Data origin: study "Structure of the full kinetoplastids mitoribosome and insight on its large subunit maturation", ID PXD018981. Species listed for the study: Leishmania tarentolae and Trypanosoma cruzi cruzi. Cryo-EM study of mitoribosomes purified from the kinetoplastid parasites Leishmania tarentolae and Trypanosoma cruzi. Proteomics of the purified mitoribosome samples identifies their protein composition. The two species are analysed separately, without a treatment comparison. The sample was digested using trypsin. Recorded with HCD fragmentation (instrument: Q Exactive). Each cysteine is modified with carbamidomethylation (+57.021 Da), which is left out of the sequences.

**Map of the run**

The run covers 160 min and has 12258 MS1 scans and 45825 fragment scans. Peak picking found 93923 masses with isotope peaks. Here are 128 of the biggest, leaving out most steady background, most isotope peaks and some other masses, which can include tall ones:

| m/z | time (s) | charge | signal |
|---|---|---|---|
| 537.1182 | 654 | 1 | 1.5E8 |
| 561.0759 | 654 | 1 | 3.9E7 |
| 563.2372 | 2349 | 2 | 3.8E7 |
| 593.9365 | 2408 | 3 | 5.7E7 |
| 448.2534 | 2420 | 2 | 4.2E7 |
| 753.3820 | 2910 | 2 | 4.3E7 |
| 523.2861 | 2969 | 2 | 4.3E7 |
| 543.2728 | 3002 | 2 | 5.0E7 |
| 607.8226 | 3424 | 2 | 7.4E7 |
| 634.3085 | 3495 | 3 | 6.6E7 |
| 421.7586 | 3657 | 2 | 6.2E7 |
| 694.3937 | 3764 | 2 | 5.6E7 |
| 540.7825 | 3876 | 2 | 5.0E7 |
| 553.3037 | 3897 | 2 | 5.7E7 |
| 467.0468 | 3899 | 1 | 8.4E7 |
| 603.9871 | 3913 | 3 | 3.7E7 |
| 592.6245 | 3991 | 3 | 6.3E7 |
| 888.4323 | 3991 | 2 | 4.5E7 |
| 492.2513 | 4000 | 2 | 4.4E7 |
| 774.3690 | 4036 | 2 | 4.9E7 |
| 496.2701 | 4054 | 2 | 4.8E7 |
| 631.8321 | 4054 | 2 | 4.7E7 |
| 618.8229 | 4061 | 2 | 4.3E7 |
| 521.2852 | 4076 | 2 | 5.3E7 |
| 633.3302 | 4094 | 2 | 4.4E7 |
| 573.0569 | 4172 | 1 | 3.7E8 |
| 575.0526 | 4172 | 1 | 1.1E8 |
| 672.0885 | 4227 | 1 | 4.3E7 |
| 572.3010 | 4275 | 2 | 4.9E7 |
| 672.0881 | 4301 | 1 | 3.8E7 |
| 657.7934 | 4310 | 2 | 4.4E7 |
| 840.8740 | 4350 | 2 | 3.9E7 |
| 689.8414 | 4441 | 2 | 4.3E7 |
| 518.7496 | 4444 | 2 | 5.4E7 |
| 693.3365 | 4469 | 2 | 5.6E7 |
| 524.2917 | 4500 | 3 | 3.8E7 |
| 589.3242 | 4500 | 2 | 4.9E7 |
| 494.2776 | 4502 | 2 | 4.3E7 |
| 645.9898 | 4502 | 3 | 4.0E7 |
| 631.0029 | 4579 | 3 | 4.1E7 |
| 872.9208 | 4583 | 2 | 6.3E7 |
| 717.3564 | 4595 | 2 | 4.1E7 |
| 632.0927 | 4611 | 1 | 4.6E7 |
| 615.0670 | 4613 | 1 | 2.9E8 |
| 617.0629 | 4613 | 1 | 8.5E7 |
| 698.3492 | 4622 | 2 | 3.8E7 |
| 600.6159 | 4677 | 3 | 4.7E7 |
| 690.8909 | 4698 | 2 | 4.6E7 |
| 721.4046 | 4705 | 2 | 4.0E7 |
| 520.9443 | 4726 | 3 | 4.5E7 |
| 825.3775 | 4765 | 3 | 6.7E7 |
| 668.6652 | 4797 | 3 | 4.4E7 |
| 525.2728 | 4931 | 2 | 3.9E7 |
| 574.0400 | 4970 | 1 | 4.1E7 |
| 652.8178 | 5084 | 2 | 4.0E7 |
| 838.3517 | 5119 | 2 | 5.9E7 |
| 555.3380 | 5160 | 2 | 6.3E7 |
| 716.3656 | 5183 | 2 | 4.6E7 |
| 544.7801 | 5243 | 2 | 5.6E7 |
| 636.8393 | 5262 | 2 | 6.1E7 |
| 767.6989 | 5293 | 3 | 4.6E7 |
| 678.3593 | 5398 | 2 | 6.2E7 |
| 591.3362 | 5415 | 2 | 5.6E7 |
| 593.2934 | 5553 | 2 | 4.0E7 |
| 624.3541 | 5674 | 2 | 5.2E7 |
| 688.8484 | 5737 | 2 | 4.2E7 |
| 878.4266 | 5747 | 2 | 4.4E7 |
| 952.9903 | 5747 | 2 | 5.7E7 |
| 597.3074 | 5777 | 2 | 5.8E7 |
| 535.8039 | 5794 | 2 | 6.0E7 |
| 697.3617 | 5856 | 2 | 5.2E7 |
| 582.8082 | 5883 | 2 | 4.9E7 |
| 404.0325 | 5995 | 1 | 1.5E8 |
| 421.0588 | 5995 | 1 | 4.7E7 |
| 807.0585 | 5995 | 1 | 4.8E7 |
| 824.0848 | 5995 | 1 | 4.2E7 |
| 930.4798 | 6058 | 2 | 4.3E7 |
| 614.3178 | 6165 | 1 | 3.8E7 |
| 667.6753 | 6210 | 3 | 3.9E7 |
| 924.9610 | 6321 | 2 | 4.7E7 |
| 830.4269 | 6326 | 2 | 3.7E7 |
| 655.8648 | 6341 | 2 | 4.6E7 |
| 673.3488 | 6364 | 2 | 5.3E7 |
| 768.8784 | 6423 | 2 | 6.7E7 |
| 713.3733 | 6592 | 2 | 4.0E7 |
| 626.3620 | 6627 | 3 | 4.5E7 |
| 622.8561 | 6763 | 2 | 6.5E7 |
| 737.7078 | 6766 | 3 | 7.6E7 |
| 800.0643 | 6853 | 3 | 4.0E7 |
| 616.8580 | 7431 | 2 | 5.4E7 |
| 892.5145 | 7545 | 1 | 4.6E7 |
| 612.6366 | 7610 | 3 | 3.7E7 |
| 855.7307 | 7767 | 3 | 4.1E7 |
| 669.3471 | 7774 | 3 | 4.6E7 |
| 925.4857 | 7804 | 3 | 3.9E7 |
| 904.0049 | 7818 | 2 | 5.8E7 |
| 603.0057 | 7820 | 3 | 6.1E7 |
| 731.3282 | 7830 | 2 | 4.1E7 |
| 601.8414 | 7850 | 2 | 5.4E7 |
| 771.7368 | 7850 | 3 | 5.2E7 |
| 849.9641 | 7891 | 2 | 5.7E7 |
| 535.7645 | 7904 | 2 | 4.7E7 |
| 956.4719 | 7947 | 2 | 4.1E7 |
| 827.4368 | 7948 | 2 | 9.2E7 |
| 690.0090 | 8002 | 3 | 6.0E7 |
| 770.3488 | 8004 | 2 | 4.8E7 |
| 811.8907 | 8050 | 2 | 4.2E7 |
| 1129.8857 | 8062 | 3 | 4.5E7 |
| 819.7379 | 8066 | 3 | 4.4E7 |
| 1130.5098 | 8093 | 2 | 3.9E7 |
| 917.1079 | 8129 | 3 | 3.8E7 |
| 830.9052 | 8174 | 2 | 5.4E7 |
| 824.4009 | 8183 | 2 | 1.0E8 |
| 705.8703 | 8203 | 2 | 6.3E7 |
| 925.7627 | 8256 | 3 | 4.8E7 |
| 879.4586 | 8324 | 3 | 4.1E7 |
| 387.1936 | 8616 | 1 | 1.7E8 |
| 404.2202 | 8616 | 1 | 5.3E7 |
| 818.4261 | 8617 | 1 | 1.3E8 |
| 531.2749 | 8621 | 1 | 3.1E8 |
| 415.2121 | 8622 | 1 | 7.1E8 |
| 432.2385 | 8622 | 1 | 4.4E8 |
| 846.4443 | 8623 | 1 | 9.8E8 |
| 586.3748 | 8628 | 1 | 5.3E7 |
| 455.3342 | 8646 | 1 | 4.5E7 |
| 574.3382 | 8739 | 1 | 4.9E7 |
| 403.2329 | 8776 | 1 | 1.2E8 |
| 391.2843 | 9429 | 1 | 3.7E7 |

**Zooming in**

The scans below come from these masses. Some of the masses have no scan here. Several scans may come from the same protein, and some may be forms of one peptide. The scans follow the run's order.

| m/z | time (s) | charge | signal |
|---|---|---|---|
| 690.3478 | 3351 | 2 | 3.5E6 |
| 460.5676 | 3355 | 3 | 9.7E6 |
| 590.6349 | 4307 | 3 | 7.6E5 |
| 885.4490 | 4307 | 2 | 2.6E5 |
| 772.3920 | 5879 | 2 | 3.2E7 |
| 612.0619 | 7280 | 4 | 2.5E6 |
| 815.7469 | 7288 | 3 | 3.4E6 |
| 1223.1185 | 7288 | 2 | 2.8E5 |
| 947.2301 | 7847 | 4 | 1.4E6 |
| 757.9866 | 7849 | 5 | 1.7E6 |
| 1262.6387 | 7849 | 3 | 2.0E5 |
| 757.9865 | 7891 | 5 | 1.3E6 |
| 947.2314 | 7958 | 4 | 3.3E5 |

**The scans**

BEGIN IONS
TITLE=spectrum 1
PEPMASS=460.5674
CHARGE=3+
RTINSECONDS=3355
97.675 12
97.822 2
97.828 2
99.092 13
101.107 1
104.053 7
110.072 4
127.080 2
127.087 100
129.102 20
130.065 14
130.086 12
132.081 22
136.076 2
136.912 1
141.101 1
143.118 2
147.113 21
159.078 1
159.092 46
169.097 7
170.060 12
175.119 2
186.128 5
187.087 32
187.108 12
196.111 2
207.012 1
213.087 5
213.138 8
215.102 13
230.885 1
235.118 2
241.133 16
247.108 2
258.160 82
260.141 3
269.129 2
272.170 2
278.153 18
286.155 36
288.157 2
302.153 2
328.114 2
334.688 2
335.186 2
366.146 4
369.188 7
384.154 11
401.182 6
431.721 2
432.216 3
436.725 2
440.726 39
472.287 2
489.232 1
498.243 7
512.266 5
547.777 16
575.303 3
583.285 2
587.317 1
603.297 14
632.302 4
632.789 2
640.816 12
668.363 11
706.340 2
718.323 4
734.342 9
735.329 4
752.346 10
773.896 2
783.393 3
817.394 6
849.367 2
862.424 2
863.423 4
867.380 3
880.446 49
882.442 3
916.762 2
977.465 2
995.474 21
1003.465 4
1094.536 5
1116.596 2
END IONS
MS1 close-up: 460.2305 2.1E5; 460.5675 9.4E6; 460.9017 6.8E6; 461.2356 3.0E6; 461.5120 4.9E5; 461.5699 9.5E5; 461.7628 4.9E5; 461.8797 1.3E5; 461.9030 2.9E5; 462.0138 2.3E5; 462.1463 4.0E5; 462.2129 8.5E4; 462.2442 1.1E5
Ion assignments:
- 147.11: y1+ +K
- 278.15: y2+ +M
- 512.27: y4+ +PH
- 668.36: y5+ +R
- 334.69: y5++
- 783.39: y6+ +D
- 880.45: y7+ +P
- 440.73: y7++
- 995.47: y8+ +D
- 498.24: y8++
- 1094.54: y9+ +V
- 547.78: y9++
- 640.82: y10++ +W
- 286.16: b2+ +VW
- 129.10: y1-H2O+
- 130.09: y1-NH3+
- 260.14: y2-H2O+
- 862.42: y7-H2O+
- 863.42: y7-NH3+
- 431.72: y7-H2O++
- 432.22: y7-NH3++
- 977.47: y8-H2O+
- 489.23: y8-H2O++
- 632.30: y10-NH3++
- 258.16: a2+
- 187.11: internal VD-CO
- 213.09: internal DP
- 215.10: internal VD
- 235.12: internal PH
- 328.11: internal DPD
- 369.19: internal PDR
- 401.18: internal WVD
- 603.30: internal PDRPH
- 734.34: internal PDRPHM
- 101.11: K immonium
- 104.05: M immonium
- 110.07: H immonium
- 159.09: W immonium
Leading candidate: VWVDPDRPHMK (0.99)
From: Pentacotripeptide-repeat region of PRORP domain-containing protein (LtaPh_1616300, A0A640KE88)

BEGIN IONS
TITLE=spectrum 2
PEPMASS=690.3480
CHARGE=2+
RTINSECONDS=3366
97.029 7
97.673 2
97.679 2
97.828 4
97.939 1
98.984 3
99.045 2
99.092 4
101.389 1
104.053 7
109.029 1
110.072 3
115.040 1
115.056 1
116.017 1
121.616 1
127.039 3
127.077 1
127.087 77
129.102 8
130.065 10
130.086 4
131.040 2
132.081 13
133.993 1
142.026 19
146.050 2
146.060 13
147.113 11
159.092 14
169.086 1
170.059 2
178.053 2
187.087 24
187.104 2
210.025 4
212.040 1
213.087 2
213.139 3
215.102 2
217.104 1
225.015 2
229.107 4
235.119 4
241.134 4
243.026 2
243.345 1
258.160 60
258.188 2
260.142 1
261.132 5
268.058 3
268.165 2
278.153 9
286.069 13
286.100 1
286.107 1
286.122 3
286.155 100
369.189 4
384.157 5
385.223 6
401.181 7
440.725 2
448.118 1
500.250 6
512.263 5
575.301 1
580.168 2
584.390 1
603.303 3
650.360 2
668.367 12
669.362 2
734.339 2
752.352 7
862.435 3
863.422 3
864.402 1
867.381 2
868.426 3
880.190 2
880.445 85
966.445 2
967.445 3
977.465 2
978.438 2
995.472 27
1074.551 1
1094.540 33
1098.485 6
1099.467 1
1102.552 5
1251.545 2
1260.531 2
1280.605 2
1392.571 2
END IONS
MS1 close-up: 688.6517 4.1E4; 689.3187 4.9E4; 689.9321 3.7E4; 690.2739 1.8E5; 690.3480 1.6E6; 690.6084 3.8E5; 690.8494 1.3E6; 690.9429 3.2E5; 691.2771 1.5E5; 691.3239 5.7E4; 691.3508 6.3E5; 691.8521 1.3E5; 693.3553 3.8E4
Same neutral mass as scan 1, at another charge and at about the same time. Shared peaks include scan 1's y1+, y2+, y4+, y5+, y7+, y7++, y8+ and y9+.
Ion assignments:
- 147.11: y1+ +K
- 278.15: y2+ +M
- 512.26: y4+ +PH
- 668.37: y5+ +R
- 880.45: y7+ +PD
- 440.73: y7++
- 995.47: y8+ +D
- 1094.54: y9+ +V
- 286.16: b2+ +VW
- 385.22: b3+ +V
- 500.25: b4+ +D
- 868.43: b7+ +PDR
- 1102.55: b9+ +PH
- 129.10: y1-H2O+
- 130.09: y1-NH3+
- 260.14: y2-H2O+
- 862.44: y7-H2O+
- 863.42: y7-NH3+
- 977.47: y8-H2O+
- 978.44: y8-NH3+
- 258.16: a2+
- 1074.55: a9+
- 213.09: internal DP
- 215.10: internal VD
- 235.12: internal PH
- 369.19: internal PDR
- 401.18: internal WVD
- 603.30: internal PDRPH
- 734.34: internal PDRPHM
- 104.05: M immonium
- 110.07: H immonium
- 159.09: W immonium
Leading candidate: VWVDPDRPHMK (0.99)
From: Pentacotripeptide-repeat region of PRORP domain-containing protein (LtaPh_1616300, A0A640KE88)

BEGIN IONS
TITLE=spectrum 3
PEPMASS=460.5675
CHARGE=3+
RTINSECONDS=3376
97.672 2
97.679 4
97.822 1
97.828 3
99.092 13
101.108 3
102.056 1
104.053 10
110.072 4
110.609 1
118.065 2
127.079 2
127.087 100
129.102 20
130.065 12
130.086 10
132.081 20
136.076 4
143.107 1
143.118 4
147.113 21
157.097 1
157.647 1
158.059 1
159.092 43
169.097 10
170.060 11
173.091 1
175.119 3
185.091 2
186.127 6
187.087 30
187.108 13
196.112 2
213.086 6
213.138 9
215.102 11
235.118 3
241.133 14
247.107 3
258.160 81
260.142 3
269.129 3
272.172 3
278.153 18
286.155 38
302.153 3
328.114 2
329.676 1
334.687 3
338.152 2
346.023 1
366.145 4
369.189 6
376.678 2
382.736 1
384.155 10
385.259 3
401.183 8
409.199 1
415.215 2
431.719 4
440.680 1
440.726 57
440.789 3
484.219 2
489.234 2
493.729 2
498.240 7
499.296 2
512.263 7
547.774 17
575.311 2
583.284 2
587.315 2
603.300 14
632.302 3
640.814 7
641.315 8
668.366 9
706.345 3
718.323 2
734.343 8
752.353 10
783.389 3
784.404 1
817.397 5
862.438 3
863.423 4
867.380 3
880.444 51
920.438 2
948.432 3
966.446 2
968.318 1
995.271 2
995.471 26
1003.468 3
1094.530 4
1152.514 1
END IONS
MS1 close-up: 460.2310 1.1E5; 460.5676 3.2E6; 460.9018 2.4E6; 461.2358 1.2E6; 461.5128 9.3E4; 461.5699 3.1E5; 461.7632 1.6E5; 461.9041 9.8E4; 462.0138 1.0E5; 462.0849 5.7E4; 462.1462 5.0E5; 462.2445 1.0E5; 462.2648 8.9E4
The same precursor as scan 1 and at about the same time. The peaks in common include scan 1's y6+, y7+, y7++, y8+, y8++, y9+, y9++ and y10++.
Ion assignments:
- 147.11: y1+ +K
- 278.15: y2+ +M
- 415.22: y3+ +H
- 512.26: y4+ +P
- 668.37: y5+ +R
- 334.69: y5++
- 783.39: y6+ +D
- 880.44: y7+ +P
- 440.73: y7++
- 995.47: y8+ +D
- 498.24: y8++
- 1094.53: y9+ +V
- 547.77: y9++
- 640.81: y10++ +W
- 286.16: b2+ +VW
- 129.10: y1-H2O+
- 130.09: y1-NH3+
- 260.14: y2-H2O+
- 862.44: y7-H2O+
- 863.42: y7-NH3+
- 431.72: y7-H2O++
- 489.23: y8-H2O++
- 632.30: y10-NH3++
- 258.16: a2+
- 185.09: internal DP-CO
- 187.11: internal VD-CO
- 213.09: internal DP
- 215.10: internal VD
- 235.12: internal PH
- 328.11: internal DPD
- 369.19: internal PDR
- 401.18: internal WVD
- 603.30: internal PDRPH
- 734.34: internal PDRPHM
- 101.11: K immonium
- 104.05: M immonium
- 110.07: H immonium
- 159.09: W immonium
- 641.32: y10++ isotope
Leading candidate: VWVDPDRPHMK (0.99)
From: Pentacotripeptide-repeat region of PRORP domain-containing protein (LtaPh_1616300, A0A640KE88)

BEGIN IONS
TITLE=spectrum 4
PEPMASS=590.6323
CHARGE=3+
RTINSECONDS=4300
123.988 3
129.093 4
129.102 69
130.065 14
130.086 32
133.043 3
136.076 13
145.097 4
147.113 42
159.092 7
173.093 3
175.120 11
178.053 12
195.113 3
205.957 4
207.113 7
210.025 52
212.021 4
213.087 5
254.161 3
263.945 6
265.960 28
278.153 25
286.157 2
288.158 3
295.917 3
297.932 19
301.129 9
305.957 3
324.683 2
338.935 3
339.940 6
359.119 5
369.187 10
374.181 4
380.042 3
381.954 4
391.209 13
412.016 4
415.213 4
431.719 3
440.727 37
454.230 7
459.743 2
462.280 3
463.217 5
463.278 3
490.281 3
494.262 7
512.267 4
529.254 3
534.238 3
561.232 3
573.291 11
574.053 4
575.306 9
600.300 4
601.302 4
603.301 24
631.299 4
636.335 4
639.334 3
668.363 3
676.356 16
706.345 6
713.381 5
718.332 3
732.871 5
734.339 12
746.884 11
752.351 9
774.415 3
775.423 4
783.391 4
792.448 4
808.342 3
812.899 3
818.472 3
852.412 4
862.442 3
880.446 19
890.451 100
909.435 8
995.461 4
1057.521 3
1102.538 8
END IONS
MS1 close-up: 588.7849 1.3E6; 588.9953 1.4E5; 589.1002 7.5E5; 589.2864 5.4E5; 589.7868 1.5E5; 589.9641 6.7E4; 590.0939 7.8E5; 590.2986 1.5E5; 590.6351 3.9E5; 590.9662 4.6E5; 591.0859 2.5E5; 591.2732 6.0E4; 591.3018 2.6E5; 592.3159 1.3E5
Relative to scan 2, this peptide measures about 390.19 Da heavier. Shared peaks include that scan's y1+, y2+, y4+, y5+, y7+, y7++ and y8+. Shifted by that mass: scan 2's b2+ to 676.36 (b5+ here), b3+ to 775.42 (b6+ here), b4+ to 890.45 (b7+ here).
Ion assignments:
- 147.11: y1+ +K
- 278.15: y2+ +M
- 415.21: y3+ +H
- 512.27: y4+ +P
- 668.36: y5+ +R
- 783.39: y6+ +D
- 880.45: y7+ +P
- 440.73: y7++
- 995.46: y8+ +D
- 391.21: b3+ +AYR
- 490.28: b4+ +V
- 676.36: b5+ +W
- 775.42: b6+ +V
- 890.45: b7+ +D
- 494.26: b8++ +P
- 1102.54: b9+ +D
- 746.88: b12++ +RPH
- 129.10: y1-H2O+
- 130.09: y1-NH3+
- 862.44: y7-H2O+
- 431.72: y7-H2O++
- 374.18: b3-NH3+
- 207.11: a2+
- 462.28: a4+
- 213.09: internal DP
- 254.16: internal RP
- 286.16: internal VW
- 369.19: internal PDR
- 603.30: internal PDRPH
- 734.34: internal PDRPHM
- 136.08: Y immonium
- 159.09: W immonium
Leading candidate: AYRVWVDPDRPHMK (0.90)
From: Pentacotripeptide-repeat region of PRORP domain-containing protein (LtaPh_1616300, A0A640KE88)

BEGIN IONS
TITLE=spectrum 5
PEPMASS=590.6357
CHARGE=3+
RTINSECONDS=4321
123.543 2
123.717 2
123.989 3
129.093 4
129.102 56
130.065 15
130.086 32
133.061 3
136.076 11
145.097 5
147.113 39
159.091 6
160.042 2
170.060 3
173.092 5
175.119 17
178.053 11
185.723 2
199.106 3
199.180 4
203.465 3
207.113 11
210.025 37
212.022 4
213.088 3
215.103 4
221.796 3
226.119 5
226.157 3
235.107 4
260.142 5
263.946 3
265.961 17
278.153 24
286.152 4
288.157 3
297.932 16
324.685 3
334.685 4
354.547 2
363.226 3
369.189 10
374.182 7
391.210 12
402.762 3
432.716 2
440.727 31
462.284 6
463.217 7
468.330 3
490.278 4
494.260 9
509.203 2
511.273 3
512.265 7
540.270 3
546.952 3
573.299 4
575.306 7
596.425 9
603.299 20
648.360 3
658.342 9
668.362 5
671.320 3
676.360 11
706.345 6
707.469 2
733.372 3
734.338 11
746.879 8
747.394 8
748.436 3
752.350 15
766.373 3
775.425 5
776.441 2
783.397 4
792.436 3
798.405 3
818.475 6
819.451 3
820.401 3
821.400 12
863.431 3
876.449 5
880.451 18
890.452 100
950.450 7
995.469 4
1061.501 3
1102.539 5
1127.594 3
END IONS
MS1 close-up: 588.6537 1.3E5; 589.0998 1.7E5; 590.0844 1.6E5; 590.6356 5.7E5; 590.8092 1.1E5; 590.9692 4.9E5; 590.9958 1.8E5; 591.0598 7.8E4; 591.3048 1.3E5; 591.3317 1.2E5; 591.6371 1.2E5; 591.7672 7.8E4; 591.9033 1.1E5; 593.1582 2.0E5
The same precursor as scan 4 and at about the same time. Recurring here: scan 4's y1+, y2+, y4+, y5+, y6+, y7+, y7++ and y8+.
Ion assignments:
- 147.11: y1+ +K
- 278.15: y2+ +M
- 512.27: y4+ +PH
- 668.36: y5+ +R
- 334.69: y5++
- 783.40: y6+ +D
- 880.45: y7+ +P
- 440.73: y7++
- 995.47: y8+ +D
- 235.11: b2+ +AY
- 391.21: b3+ +R
- 490.28: b4+ +V
- 676.36: b5+ +W
- 775.43: b6+ +V
- 890.45: b7+ +D
- 494.26: b8++ +P
- 1102.54: b9+ +D
- 746.88: b12++ +RPH
- 129.10: y1-H2O+
- 130.09: y1-NH3+
- 260.14: y2-H2O+
- 766.37: y6-NH3+
- 863.43: y7-NH3+
- 374.18: b3-NH3+
- 658.34: b5-H2O+
- 207.11: a2+
- 462.28: a4+
- 648.36: a5+
- 213.09: internal DP
- 215.10: internal VD
- 369.19: internal PDR
- 603.30: internal PDRPH
- 734.34: internal PDRPHM
- 136.08: Y immonium
- 159.09: W immonium
Leading candidate: AYRVWVDPDRPHMK (0.99)
From: Pentacotripeptide-repeat region of PRORP domain-containing protein (LtaPh_1616300, A0A640KE88)
Probable second peptide in the scan: RVVLKPQEYFAQHR, charge 3, m/z 591.00; its peaks: y1+ 175.12, b4+ 468.33, y4+ 511.27, b5+ 596.43, y6+ 821.40, y7+ 950.45

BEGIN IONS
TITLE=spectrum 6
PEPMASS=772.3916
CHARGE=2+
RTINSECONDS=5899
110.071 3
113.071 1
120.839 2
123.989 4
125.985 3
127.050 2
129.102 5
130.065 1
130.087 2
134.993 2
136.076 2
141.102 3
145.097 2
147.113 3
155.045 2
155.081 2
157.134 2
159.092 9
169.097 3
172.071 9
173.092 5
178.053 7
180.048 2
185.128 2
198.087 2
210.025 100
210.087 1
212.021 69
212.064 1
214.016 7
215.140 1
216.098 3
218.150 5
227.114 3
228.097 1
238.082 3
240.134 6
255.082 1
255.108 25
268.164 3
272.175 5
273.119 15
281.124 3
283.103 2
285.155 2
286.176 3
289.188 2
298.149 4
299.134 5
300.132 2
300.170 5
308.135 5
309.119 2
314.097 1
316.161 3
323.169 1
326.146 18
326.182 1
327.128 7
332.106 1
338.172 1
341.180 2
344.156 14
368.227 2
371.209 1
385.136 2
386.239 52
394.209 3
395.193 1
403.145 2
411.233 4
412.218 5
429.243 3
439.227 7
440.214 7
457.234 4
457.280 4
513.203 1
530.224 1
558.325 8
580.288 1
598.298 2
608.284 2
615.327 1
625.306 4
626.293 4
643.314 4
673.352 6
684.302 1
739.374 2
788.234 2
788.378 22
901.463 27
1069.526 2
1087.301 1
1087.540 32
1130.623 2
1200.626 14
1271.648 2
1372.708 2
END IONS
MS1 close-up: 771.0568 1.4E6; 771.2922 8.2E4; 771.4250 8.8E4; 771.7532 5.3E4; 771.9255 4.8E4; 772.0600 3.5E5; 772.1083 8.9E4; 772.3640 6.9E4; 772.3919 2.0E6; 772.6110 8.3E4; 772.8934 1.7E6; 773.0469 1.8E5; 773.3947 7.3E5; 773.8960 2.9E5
Ion assignments:
- 147.11: y1+ +K
- 218.15: y2+ +A
- 289.19: y3+ +A
- 386.24: y4+ +P
- 457.28: y5+ +A
- 558.33: y6+ +T
- 673.35: y7+ +D
- 788.38: y8+ +D
- 901.46: y9+ +I
- 1087.54: y10+ +W
- 1200.63: y11+ +L
- 1372.71: y13+ +TA
- 172.07: b2+ +GN
- 273.12: b3+ +T
- 344.16: b4+ +A
- 643.31: b6+ +LW
- 129.10: y1-H2O+
- 130.09: y1-NH3+
- 368.23: y4-H2O+
- 1069.53: y10-H2O+
- 155.05: b2-NH3+
- 255.11: b3-H2O+
- 326.15: b4-H2O+
- 327.13: b4-NH3+
- 439.23: b5-H2O+
- 440.21: b5-NH3+
- 625.31: b6-H2O+
- 626.29: b6-NH3+
- 739.37: b7-NH3+
- 316.16: a4+
- 615.33: a6+
- 141.10: internal AP-CO
- 145.10: internal TA-CO
- 155.08: internal TA-H2O
- 157.13: internal AL-CO
- 169.10: internal AP
- 173.09: internal TA
- 185.13: internal AL
- 198.09: internal NT-H2O
- 216.10: internal NT
- 240.13: internal APA
- 268.16: internal TAL-H2O
- 272.18: internal LW-CO
- 286.18: internal TAL
- 300.17: internal LW
- 314.10: internal DDT-H2O
- 332.11: internal DDT
- 341.18: internal TAPA
- 371.21: internal ALW
- 403.15: internal DDTA
- 530.22: internal WIDD
- 159.09: W immonium
Leading candidate: GNTALWIDDTAPAAK (0.99)
From: Pentacotripeptide-repeat region of PRORP domain-containing protein (LtaPh_1616300, A0A640KE88)

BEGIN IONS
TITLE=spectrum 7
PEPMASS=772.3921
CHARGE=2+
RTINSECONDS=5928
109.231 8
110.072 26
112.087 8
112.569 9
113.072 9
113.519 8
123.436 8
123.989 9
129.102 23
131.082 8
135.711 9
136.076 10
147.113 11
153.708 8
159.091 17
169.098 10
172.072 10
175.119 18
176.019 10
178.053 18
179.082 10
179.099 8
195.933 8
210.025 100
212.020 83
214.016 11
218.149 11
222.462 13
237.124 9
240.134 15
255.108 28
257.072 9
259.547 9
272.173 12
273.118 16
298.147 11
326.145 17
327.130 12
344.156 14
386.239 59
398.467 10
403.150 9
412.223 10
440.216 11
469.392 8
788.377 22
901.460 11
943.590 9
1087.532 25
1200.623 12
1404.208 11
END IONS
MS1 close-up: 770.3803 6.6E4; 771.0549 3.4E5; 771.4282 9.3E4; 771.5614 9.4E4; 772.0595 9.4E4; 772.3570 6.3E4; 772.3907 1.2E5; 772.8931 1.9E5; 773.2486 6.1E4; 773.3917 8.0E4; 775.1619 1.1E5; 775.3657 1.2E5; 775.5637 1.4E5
The same precursor as scan 6 and at about the same time. Recurring here: scan 6's b4+, y1+, y2+, y4+, y8+, y9+, y10+ and y11+.
Ion assignments:
- 147.11: y1+ +K
- 218.15: y2+ +A
- 386.24: y4+ +PA
- 788.38: y8+
- 901.46: y9+ +I
- 1087.53: y10+ +W
- 1200.62: y11+ +L
- 172.07: b2+ +GN
- 273.12: b3+ +T
- 344.16: b4+ +A
- 129.10: y1-H2O+
- 255.11: b3-H2O+
- 326.15: b4-H2O+
- 327.13: b4-NH3+
- 440.22: b5-NH3+
- 240.13: internal APA
- 159.09: W immonium
Leading candidate: GNTALWIDDTAPAAK (0.99)
From: Pentacotripeptide-repeat region of PRORP domain-containing protein (LtaPh_1616300, A0A640KE88)

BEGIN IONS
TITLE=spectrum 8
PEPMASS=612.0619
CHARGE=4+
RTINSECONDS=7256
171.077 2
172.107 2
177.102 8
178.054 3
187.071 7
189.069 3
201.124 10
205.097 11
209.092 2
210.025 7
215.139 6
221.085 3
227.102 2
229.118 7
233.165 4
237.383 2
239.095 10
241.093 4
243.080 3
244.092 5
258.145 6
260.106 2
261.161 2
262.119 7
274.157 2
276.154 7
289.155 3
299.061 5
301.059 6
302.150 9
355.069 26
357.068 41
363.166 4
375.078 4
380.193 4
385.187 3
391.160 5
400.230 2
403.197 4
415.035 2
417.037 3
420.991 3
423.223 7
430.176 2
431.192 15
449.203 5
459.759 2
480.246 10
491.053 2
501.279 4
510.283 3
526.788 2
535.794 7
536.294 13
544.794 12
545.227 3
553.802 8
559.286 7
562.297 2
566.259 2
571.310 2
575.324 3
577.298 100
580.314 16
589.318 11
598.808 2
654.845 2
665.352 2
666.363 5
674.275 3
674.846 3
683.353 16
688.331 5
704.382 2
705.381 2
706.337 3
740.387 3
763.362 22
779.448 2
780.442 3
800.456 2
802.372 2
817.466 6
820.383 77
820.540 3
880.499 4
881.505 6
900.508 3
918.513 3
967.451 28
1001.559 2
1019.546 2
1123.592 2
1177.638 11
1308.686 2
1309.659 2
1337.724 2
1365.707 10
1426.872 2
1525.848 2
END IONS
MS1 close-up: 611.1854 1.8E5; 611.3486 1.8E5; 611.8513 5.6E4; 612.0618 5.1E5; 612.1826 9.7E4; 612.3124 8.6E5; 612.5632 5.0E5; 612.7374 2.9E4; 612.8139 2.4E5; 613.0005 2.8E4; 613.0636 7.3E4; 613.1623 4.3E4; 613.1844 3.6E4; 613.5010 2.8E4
Ion assignments:
- 276.15: y2+ +EK
- 423.22: y3+ +F
- 480.25: y4+ +G
- 577.30: y5+ +P
- 289.16: y5++
- 706.34: y6+ +E
- 763.36: y7+ +G
- 820.38: y8+ +G
- 967.45: y9+ +F
- 380.19: b3+ +ELH
- 536.29: b4+ +R
- 704.38: b6+ +PA
- 817.47: b7+ +L
- 918.51: b8+ +T
- 459.76: b8++
- 510.28: b9++ +T
- 553.80: b10++ +S
- 1177.64: b11+ +A
- 589.32: b11++
- 1308.69: b12+ +M
- 654.85: b12++
- 1365.71: b13+ +G
- 683.35: b13++
- 258.15: y2-H2O+
- 559.29: y5-H2O+
- 688.33: y6-H2O+
- 802.37: y8-H2O+
- 400.23: b7-H2O++
- 900.51: b8-H2O+
- 1001.56: b9-H2O+
- 501.28: b9-H2O++
- 544.79: b10-H2O++
- 580.31: b11-H2O++
- 674.85: b13-NH3++
- 215.14: a2+
- 177.10: internal FG-CO
- 187.07: internal GE
- 189.07: internal MG
- 205.10: internal FG
- 209.09: internal EP-H2O
- 227.10: internal EP
- 233.17: internal LF-CO
- 244.09: internal GGE
- 260.11: internal AMG
- 261.16: internal LF
- 262.12: internal FGG
- 302.15: internal PGF
- 391.16: internal FGGE
- 431.19: internal EPGF
- 571.31: internal PALTTS
Leading candidate: ELHRPALTTSAMGLFGGEPGFEK (0.99)
From: Pentacotripeptide-repeat region of PRORP domain-containing protein (LtaPh_1616300, A0A640KE88)

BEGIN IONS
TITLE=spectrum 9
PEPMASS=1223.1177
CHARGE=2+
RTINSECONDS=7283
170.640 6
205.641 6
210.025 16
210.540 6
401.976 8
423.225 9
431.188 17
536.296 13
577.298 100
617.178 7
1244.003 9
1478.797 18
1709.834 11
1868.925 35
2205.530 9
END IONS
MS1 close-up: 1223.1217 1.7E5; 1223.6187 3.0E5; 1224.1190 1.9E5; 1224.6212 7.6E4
Same neutral mass as scan 8, in a different charge state and at about the same time. The peaks in common include that scan's b4+, y3+ and y5+.
Ion assignments:
- 423.23: y3+ +FEK
- 577.30: y5+ +PG
- 536.30: b4+
- 1478.80: b14+
- 1868.93: b18+
Leading candidate: ELHRPALTTSAMGLFGGEPGFEK (0.60)
From: Pentacotripeptide-repeat region of PRORP domain-containing protein (LtaPh_1616300, A0A640KE88), if the peptide is right

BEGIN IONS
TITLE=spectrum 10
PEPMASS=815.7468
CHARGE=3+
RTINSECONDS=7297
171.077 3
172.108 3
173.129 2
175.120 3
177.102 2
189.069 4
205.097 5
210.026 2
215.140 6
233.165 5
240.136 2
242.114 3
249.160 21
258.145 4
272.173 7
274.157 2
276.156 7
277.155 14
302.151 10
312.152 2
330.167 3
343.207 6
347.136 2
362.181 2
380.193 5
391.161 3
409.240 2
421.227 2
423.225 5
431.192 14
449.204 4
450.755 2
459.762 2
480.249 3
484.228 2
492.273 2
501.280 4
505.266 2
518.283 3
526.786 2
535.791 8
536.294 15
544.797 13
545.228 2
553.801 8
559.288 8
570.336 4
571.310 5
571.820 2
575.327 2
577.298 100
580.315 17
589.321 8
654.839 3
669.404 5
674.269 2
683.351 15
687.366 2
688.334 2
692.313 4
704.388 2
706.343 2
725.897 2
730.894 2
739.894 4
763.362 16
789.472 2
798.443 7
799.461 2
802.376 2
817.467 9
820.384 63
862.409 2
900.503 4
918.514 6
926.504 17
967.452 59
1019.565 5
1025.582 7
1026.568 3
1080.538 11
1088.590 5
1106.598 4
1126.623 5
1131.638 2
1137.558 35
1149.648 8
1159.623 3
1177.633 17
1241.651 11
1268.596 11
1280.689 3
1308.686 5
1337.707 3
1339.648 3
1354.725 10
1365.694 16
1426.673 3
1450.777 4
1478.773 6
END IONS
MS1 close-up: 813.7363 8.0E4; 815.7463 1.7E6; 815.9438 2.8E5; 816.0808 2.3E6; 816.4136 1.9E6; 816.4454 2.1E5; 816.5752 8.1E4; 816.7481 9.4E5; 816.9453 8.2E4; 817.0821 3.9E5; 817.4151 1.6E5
The same neutral mass as scan 8, at another charge. Recurring here: that scan's y2+, y3+, y4+, y5+, y6+, y7+, y8+ and y9+.
Ion assignments:
- 276.16: y2+ +EK
- 423.23: y3+ +F
- 480.25: y4+ +G
- 577.30: y5+ +P
- 706.34: y6+ +E
- 763.36: y7+ +G
- 820.38: y8+ +G
- 967.45: y9+ +F
- 484.23: y9++
- 1080.54: y10+ +L
- 1137.56: y11+ +G
- 1268.60: y12+ +M
- 1339.65: y13+ +A
- 1426.67: y14+ +S
- 380.19: b3+ +ELH
- 536.29: b4+ +R
- 704.39: b6+ +PA
- 817.47: b7+ +L
- 409.24: b7++
- 918.51: b8+ +T
- 459.76: b8++
- 1019.57: b9+ +T
- 1106.60: b10+ +S
- 553.80: b10++
- 1177.63: b11+ +A
- 589.32: b11++
- 1308.69: b12+ +M
- 654.84: b12++
- 1365.69: b13+ +G
- 683.35: b13++
- 1478.77: b14+ +L
- 739.89: b14++
- 258.15: y2-H2O+
- 559.29: y5-H2O+
- 688.33: y6-H2O+
- 802.38: y8-H2O+
- 362.18: b3-H2O+
- 518.28: b4-H2O+
- 799.46: b7-H2O+
- 900.50: b8-H2O+
- 450.76: b8-H2O++
- 501.28: b9-H2O++
- 1088.59: b10-H2O+
- 544.80: b10-H2O++
- 1159.62: b11-H2O+
- 580.32: b11-H2O++
- 730.89: b14-H2O++
- 215.14: a2+
- 789.47: a7+
- 1337.71: a13+
- 1450.78: a14+
- 177.10: internal FG-CO
- 189.07: internal MG
- 205.10: internal FG
- 302.15: internal MGL
- 347.14: internal SAMG
- 391.16: internal FGGE
- 431.19: internal EPGF
- 571.31: internal PALTTS
Leading candidate: ELHRPALTTSAMGLFGGEPGFEK (0.99)
From: Pentacotripeptide-repeat region of PRORP domain-containing protein (LtaPh_1616300, A0A640KE88)

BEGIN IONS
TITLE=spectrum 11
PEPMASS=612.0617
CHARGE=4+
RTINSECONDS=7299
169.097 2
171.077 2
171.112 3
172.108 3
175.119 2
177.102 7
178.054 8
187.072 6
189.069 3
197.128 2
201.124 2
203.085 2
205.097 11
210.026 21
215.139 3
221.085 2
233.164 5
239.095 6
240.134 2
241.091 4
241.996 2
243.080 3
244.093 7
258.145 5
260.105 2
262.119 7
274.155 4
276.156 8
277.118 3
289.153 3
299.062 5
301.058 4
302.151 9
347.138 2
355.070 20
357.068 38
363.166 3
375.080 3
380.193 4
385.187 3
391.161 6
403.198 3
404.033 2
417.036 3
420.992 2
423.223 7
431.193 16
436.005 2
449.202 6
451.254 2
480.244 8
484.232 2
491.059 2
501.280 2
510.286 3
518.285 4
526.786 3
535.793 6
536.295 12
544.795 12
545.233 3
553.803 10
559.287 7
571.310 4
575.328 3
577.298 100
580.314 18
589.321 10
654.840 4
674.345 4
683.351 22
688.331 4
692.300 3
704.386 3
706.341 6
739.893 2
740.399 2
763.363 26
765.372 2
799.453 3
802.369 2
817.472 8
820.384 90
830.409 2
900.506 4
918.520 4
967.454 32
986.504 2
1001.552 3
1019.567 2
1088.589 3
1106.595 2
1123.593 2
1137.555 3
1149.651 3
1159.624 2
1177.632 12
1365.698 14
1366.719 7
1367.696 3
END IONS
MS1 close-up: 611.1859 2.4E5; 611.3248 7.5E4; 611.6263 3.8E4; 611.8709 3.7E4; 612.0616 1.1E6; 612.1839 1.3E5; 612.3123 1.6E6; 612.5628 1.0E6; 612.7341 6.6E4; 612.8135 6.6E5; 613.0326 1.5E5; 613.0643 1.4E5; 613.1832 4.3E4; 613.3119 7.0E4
Same precursor as scan 8. Shared peaks include that scan's y3+, y4+, y5+, y5++, y6+, y7+, y8+ and y9+.
Ion assignments:
- 276.16: y2+ +EK
- 423.22: y3+ +F
- 480.24: y4+ +G
- 577.30: y5+ +P
- 289.15: y5++
- 706.34: y6+ +E
- 763.36: y7+ +G
- 820.38: y8+ +G
- 967.45: y9+ +F
- 484.23: y9++
- 1137.56: y11+ +GL
- 380.19: b3+ +ELH
- 536.30: b4+ +R
- 704.39: b6+ +PA
- 817.47: b7+ +L
- 918.52: b8+ +T
- 1019.57: b9+ +T
- 510.29: b9++
- 1106.60: b10+ +S
- 553.80: b10++
- 1177.63: b11+ +A
- 589.32: b11++
- 654.84: b12++ +M
- 1365.70: b13+ +G
- 683.35: b13++
- 739.89: b14++ +L
- 258.15: y2-H2O+
- 559.29: y5-H2O+
- 688.33: y6-H2O+
- 802.37: y8-H2O+
- 518.29: b4-H2O+
- 799.45: b7-H2O+
- 900.51: b8-H2O+
- 1001.55: b9-H2O+
- 501.28: b9-H2O++
- 1088.59: b10-H2O+
- 544.80: b10-H2O++
- 1159.62: b11-H2O+
- 580.31: b11-H2O++
- 674.35: b13-H2O++
- 215.14: a2+
- 169.10: internal PA
- 171.11: internal GL
- 177.10: internal FG-CO
- 187.07: internal GE
- 189.07: internal MG
- 203.09: internal AM
- 205.10: internal FG
- 244.09: internal GGE
- 260.11: internal AMG
- 262.12: internal FGG
- 277.12: internal FE
- 302.15: internal MGL
- 347.14: internal SAMG
- 391.16: internal FGGE
- 431.19: internal EPGF
- 571.31: internal PALTTS
- 740.40: b14++ isotope
Leading candidate: ELHRPALTTSAMGLFGGEPGFEK (0.99)
From: Pentacotripeptide-repeat region of PRORP domain-containing protein (LtaPh_1616300, A0A640KE88)

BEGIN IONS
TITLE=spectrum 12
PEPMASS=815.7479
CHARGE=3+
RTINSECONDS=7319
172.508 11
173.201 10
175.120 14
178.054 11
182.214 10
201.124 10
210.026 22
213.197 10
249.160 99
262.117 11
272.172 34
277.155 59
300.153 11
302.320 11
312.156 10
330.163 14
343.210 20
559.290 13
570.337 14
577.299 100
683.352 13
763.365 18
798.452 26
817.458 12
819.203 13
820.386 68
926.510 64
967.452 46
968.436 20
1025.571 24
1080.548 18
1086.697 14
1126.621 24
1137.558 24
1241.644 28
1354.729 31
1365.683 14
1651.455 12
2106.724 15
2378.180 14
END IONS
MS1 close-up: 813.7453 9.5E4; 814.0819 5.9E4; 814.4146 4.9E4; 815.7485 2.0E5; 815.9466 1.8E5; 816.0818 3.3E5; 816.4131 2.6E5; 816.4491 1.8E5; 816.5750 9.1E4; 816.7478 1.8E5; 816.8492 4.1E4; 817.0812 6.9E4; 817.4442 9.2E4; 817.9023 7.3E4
The same precursor as scan 10 and at about the same time. Shared peaks include that scan's b13+, b13++, y5+, y7+, y8+, y9+, y10+ and y11+.
Ion assignments:
- 577.30: y5+
- 763.37: y7+ +GE
- 820.39: y8+ +G
- 967.45: y9+ +F
- 1080.55: y10+ +L
- 1137.56: y11+ +G
- 1365.68: b13+
- 683.35: b13++
- 559.29: y5-H2O+
- 262.12: internal FGG
Leading candidate: ELHRPALTTSAMGLFGGEPGFEK (0.90)
From: Pentacotripeptide-repeat region of PRORP domain-containing protein (LtaPh_1616300, A0A640KE88)
Probable second peptide in the scan: YILDTVQEVNLAPR, charge 2, m/z 815.94; its peaks: y1+ 175.12, y2+ 272.17, b2+ 277.16, y3+ 343.21, y5+ 570.34, y7+ 798.45, y8+ 926.51, y9+ 1025.57, y10+ 1126.62, y11+ 1241.64, y12+ 1354.73

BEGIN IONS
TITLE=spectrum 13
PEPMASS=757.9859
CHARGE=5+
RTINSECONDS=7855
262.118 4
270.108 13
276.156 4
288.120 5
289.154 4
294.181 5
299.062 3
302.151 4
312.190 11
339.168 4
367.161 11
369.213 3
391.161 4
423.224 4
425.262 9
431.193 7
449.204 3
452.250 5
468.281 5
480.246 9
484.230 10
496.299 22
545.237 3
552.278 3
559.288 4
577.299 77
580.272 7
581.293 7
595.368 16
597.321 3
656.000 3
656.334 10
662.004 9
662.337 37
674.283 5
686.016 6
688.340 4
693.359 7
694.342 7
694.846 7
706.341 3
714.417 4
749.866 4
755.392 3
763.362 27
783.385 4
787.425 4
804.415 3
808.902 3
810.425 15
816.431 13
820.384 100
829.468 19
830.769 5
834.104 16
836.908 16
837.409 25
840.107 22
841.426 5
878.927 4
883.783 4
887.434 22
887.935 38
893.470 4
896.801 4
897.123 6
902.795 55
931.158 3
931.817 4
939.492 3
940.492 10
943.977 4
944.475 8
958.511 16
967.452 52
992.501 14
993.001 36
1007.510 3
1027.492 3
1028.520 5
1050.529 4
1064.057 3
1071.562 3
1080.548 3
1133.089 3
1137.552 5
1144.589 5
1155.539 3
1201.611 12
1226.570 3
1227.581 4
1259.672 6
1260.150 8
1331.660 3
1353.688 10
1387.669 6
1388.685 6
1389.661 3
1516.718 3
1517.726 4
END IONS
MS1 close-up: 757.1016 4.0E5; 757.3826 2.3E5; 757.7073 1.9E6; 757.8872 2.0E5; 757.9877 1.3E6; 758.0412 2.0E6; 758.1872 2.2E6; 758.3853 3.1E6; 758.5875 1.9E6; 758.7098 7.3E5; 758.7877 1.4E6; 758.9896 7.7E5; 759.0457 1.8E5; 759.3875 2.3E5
Compared with scan 12, this peptide measures about 1340.67 Da heavier. Shared peaks include scan 12's y5+, y7+, y8+, y9+ and y11+. Shifted by that mass, divided by the ion's charge: that scan's b13++ to 1353.69 (b25++ here).
Ion assignments:
- 276.16: y2+ +EK
- 423.22: y3+ +F
- 480.25: y4+ +G
- 577.30: y5+ +P
- 289.15: y5++
- 706.34: y6+ +E
- 763.36: y7+ +G
- 820.38: y8+ +G
- 967.45: y9+ +F
- 484.23: y9++
- 1137.55: y11+ +GL
- 580.27: b5+
- 693.36: b6+ +I
- 1050.53: b10+
- 816.43: b22+++
- 840.11: b23+++ +A
- 883.78: b24+++ +M
- 1353.69: b25++ +G
- 902.80: b25+++
- 940.49: b26+++ +L
- 559.29: y5-H2O+
- 662.34: b12-H2O++
- 552.28: a5+
- 262.12: internal FGG
- 302.15: internal PGF
- 391.16: internal FGGE
- 431.19: internal EPGF
Leading candidate: ALEEHIQSAAYKELHRPALTTSAMGLFGGEPGFEK (0.90)
From: Pentacotripeptide-repeat region of PRORP domain-containing protein (LtaPh_1616300, A0A640KE88)

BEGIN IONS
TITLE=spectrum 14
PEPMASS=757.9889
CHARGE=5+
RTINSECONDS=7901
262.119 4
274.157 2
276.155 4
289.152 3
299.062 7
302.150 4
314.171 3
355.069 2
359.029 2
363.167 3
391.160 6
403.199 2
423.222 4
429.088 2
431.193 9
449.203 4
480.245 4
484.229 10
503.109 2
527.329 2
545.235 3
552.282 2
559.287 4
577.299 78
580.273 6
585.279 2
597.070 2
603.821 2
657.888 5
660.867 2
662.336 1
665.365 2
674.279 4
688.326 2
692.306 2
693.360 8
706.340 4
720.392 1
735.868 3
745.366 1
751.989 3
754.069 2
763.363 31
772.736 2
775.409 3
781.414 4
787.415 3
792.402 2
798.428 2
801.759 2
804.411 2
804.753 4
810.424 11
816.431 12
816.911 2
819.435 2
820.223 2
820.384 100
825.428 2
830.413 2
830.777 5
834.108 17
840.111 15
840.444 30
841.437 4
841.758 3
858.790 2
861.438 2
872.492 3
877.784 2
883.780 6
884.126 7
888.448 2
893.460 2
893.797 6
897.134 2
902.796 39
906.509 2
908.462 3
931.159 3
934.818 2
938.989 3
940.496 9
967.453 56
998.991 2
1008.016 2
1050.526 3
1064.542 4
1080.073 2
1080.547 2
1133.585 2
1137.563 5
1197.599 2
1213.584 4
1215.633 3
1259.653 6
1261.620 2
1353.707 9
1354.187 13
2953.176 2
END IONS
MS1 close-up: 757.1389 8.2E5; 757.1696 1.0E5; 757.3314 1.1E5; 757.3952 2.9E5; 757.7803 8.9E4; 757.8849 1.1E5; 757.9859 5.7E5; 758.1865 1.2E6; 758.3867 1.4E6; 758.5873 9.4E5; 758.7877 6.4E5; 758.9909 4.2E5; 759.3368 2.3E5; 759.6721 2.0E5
Same precursor as scan 13. The peaks in common include scan 13's y5+, y5++, y6+, y7+, y8+, y9+, y9++ and y11+.
Ion assignments:
- 276.16: y2+ +EK
- 423.22: y3+ +F
- 480.25: y4+ +G
- 577.30: y5+ +P
- 289.15: y5++
- 706.34: y6+ +E
- 763.36: y7+ +G
- 820.38: y8+ +G
- 967.45: y9+ +F
- 484.23: y9++
- 1080.55: y10+ +L
- 1137.56: y11+ +G
- 772.74: y22+++
- 314.17: b3+ +ALE
- 580.27: b5+ +EH
- 693.36: b6+ +I
- 908.46: b8+ +QS
- 1050.53: b10+ +AA
- 1213.58: b11+ +Y
- 735.87: b13++ +KE
- 792.40: b14++ +L
- 938.99: b16++ +HR
- 787.42: b21+++
- 816.43: b22+++ +S
- 1259.65: b23++ +A
- 840.11: b23+++
- 883.78: b24+++ +M
- 1353.71: b25++ +G
- 902.80: b25+++
- 940.50: b26+++ +L
- 559.29: y5-H2O+
- 688.33: y6-H2O+
- 745.37: y7-H2O+
- 662.34: b12-H2O++
- 1215.63: b22-NH3++
- 552.28: a5+
- 665.37: a6+
- 262.12: internal FGG
- 302.15: internal PGF
- 391.16: internal FGGE
- 431.19: internal EPGF
- 840.44: b23+++ isotope
Leading candidate: ALEEHIQSAAYKELHRPALTTSAMGLFGGEPGFEK (0.99)
From: Pentacotripeptide-repeat region of PRORP domain-containing protein (LtaPh_1616300, A0A640KE88)

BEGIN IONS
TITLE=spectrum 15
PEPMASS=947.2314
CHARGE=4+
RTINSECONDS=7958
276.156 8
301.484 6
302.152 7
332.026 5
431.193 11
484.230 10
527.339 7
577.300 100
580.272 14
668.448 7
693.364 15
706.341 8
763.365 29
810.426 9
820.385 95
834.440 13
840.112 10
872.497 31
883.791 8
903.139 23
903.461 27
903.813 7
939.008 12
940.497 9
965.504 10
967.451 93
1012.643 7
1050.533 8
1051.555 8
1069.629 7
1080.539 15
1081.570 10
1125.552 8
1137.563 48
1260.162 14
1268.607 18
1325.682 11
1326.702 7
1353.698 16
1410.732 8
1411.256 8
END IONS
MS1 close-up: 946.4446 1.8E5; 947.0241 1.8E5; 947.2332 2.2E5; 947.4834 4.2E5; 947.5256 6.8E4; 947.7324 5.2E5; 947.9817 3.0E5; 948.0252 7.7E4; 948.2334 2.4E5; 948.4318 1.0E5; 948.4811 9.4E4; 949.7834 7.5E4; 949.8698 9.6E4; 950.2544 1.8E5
The same neutral mass as scan 13, in a different charge state, but 2 min later. The peaks in common include that scan's y2+, y5+, y6+, y7+, y8+, y9+, y9++ and y11+.
Ion assignments:
- 276.16: y2+ +EK
- 577.30: y5+ +PGF
- 706.34: y6+ +E
- 763.37: y7+ +G
- 820.39: y8+ +G
- 967.45: y9+ +F
- 484.23: y9++
- 1080.54: y10+ +L
- 1137.56: y11+ +G
- 1268.61: y12+ +M
- 580.27: b5+
- 693.36: b6+ +I
- 1050.53: b10+
- 840.11: b23+++
- 883.79: b24+++ +M
- 1353.70: b25++ +G
- 940.50: b26+++ +L
- 302.15: internal PGF
- 431.19: internal EPGF
Leading candidate: ALEEHIQSAAYKELHRPALTTSAMGLFGGEPGFEK (0.90)
From: Pentacotripeptide-repeat region of PRORP domain-containing protein (LtaPh_1616300, A0A640KE88)

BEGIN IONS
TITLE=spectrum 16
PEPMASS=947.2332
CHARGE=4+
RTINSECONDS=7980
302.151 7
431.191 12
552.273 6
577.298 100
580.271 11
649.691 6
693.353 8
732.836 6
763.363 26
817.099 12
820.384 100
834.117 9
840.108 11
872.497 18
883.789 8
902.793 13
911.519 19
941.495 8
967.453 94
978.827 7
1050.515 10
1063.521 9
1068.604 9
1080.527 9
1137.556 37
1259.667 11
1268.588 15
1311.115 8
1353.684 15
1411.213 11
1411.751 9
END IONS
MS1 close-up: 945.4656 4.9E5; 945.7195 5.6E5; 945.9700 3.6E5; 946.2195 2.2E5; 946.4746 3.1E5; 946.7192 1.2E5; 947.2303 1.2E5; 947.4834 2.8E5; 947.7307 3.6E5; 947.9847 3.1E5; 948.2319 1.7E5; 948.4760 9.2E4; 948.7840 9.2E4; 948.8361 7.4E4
Same neutral mass as scan 14, at another charge. Shared peaks include scan 14's b25++, b25+++, y5+, y7+, y8+, y9+, y10+ and y11+.
Ion assignments:
- 577.30: y5+
- 763.36: y7+ +GE
- 820.38: y8+ +G
- 967.45: y9+ +F
- 1080.53: y10+ +L
- 1137.56: y11+ +G
- 1268.59: y12+ +M
- 580.27: b5+
- 693.35: b6+ +I
- 1050.52: b10+
- 1259.67: b23++
- 840.11: b23+++
- 883.79: b24+++ +M
- 1353.68: b25++ +G
- 902.79: b25+++
- 1063.52: y10-NH3+
- 552.27: a5+
- 302.15: internal MGL
- 431.19: internal EPGF
Leading candidate: ALEEHIQSAAYKELHRPALTTSAMGLFGGEPGFEK (0.90)
From: Pentacotripeptide-repeat region of PRORP domain-containing protein (LtaPh_1616300, A0A640KE88)

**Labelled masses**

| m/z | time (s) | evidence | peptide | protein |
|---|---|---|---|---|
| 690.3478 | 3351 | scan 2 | VWVDPDRPHMK | Pentacotripeptide-repeat region of PRORP domain-containing protein (A0A640KE88) |
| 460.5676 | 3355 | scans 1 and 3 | VWVDPDRPHMK | Pentacotripeptide-repeat region of PRORP domain-containing protein (A0A640KE88) |
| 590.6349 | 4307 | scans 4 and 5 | AYRVWVDPDRPHMK | Pentacotripeptide-repeat region of PRORP domain-containing protein (A0A640KE88) |
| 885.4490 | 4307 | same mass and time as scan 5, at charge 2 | AYRVWVDPDRPHMK | Pentacotripeptide-repeat region of PRORP domain-containing protein (A0A640KE88) |
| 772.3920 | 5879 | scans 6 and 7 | GNTALWIDDTAPAAK | Pentacotripeptide-repeat region of PRORP domain-containing protein (A0A640KE88) |
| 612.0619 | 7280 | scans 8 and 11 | ELHRPALTTSAMGLFGGEPGFEK | Pentacotripeptide-repeat region of PRORP domain-containing protein (A0A640KE88) |
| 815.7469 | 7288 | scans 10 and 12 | ELHRPALTTSAMGLFGGEPGFEK | Pentacotripeptide-repeat region of PRORP domain-containing protein (A0A640KE88) |
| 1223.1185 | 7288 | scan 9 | ELHRPALTTSAMGLFGGEPGFEK (uncertain) | Pentacotripeptide-repeat region of PRORP domain-containing protein (A0A640KE88), if the peptide is right |
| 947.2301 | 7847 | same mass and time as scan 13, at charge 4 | ALEEHIQSAAYKELHRPALTTSAMGLFGGEPGFEK | Pentacotripeptide-repeat region of PRORP domain-containing protein (A0A640KE88) |
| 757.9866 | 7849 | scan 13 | ALEEHIQSAAYKELHRPALTTSAMGLFGGEPGFEK | Pentacotripeptide-repeat region of PRORP domain-containing protein (A0A640KE88) |
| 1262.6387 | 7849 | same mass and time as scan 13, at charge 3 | ALEEHIQSAAYKELHRPALTTSAMGLFGGEPGFEK | Pentacotripeptide-repeat region of PRORP domain-containing protein (A0A640KE88) |
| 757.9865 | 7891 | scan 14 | ALEEHIQSAAYKELHRPALTTSAMGLFGGEPGFEK | Pentacotripeptide-repeat region of PRORP domain-containing protein (A0A640KE88) |
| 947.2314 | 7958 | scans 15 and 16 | ALEEHIQSAAYKELHRPALTTSAMGLFGGEPGFEK | Pentacotripeptide-repeat region of PRORP domain-containing protein (A0A640KE88) |

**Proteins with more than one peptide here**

- Scans 1, 2, 3, 4, 5, 6, 7, 8, 10, 11, 12, 13, 14, 15 and 16: 5 peptides of Pentacotripeptide-repeat region of PRORP domain-containing protein (LtaPh_1616300, A0A640KE88). These scans cover residues 37-100 of its 691 residues. Scan 9 may belong here too.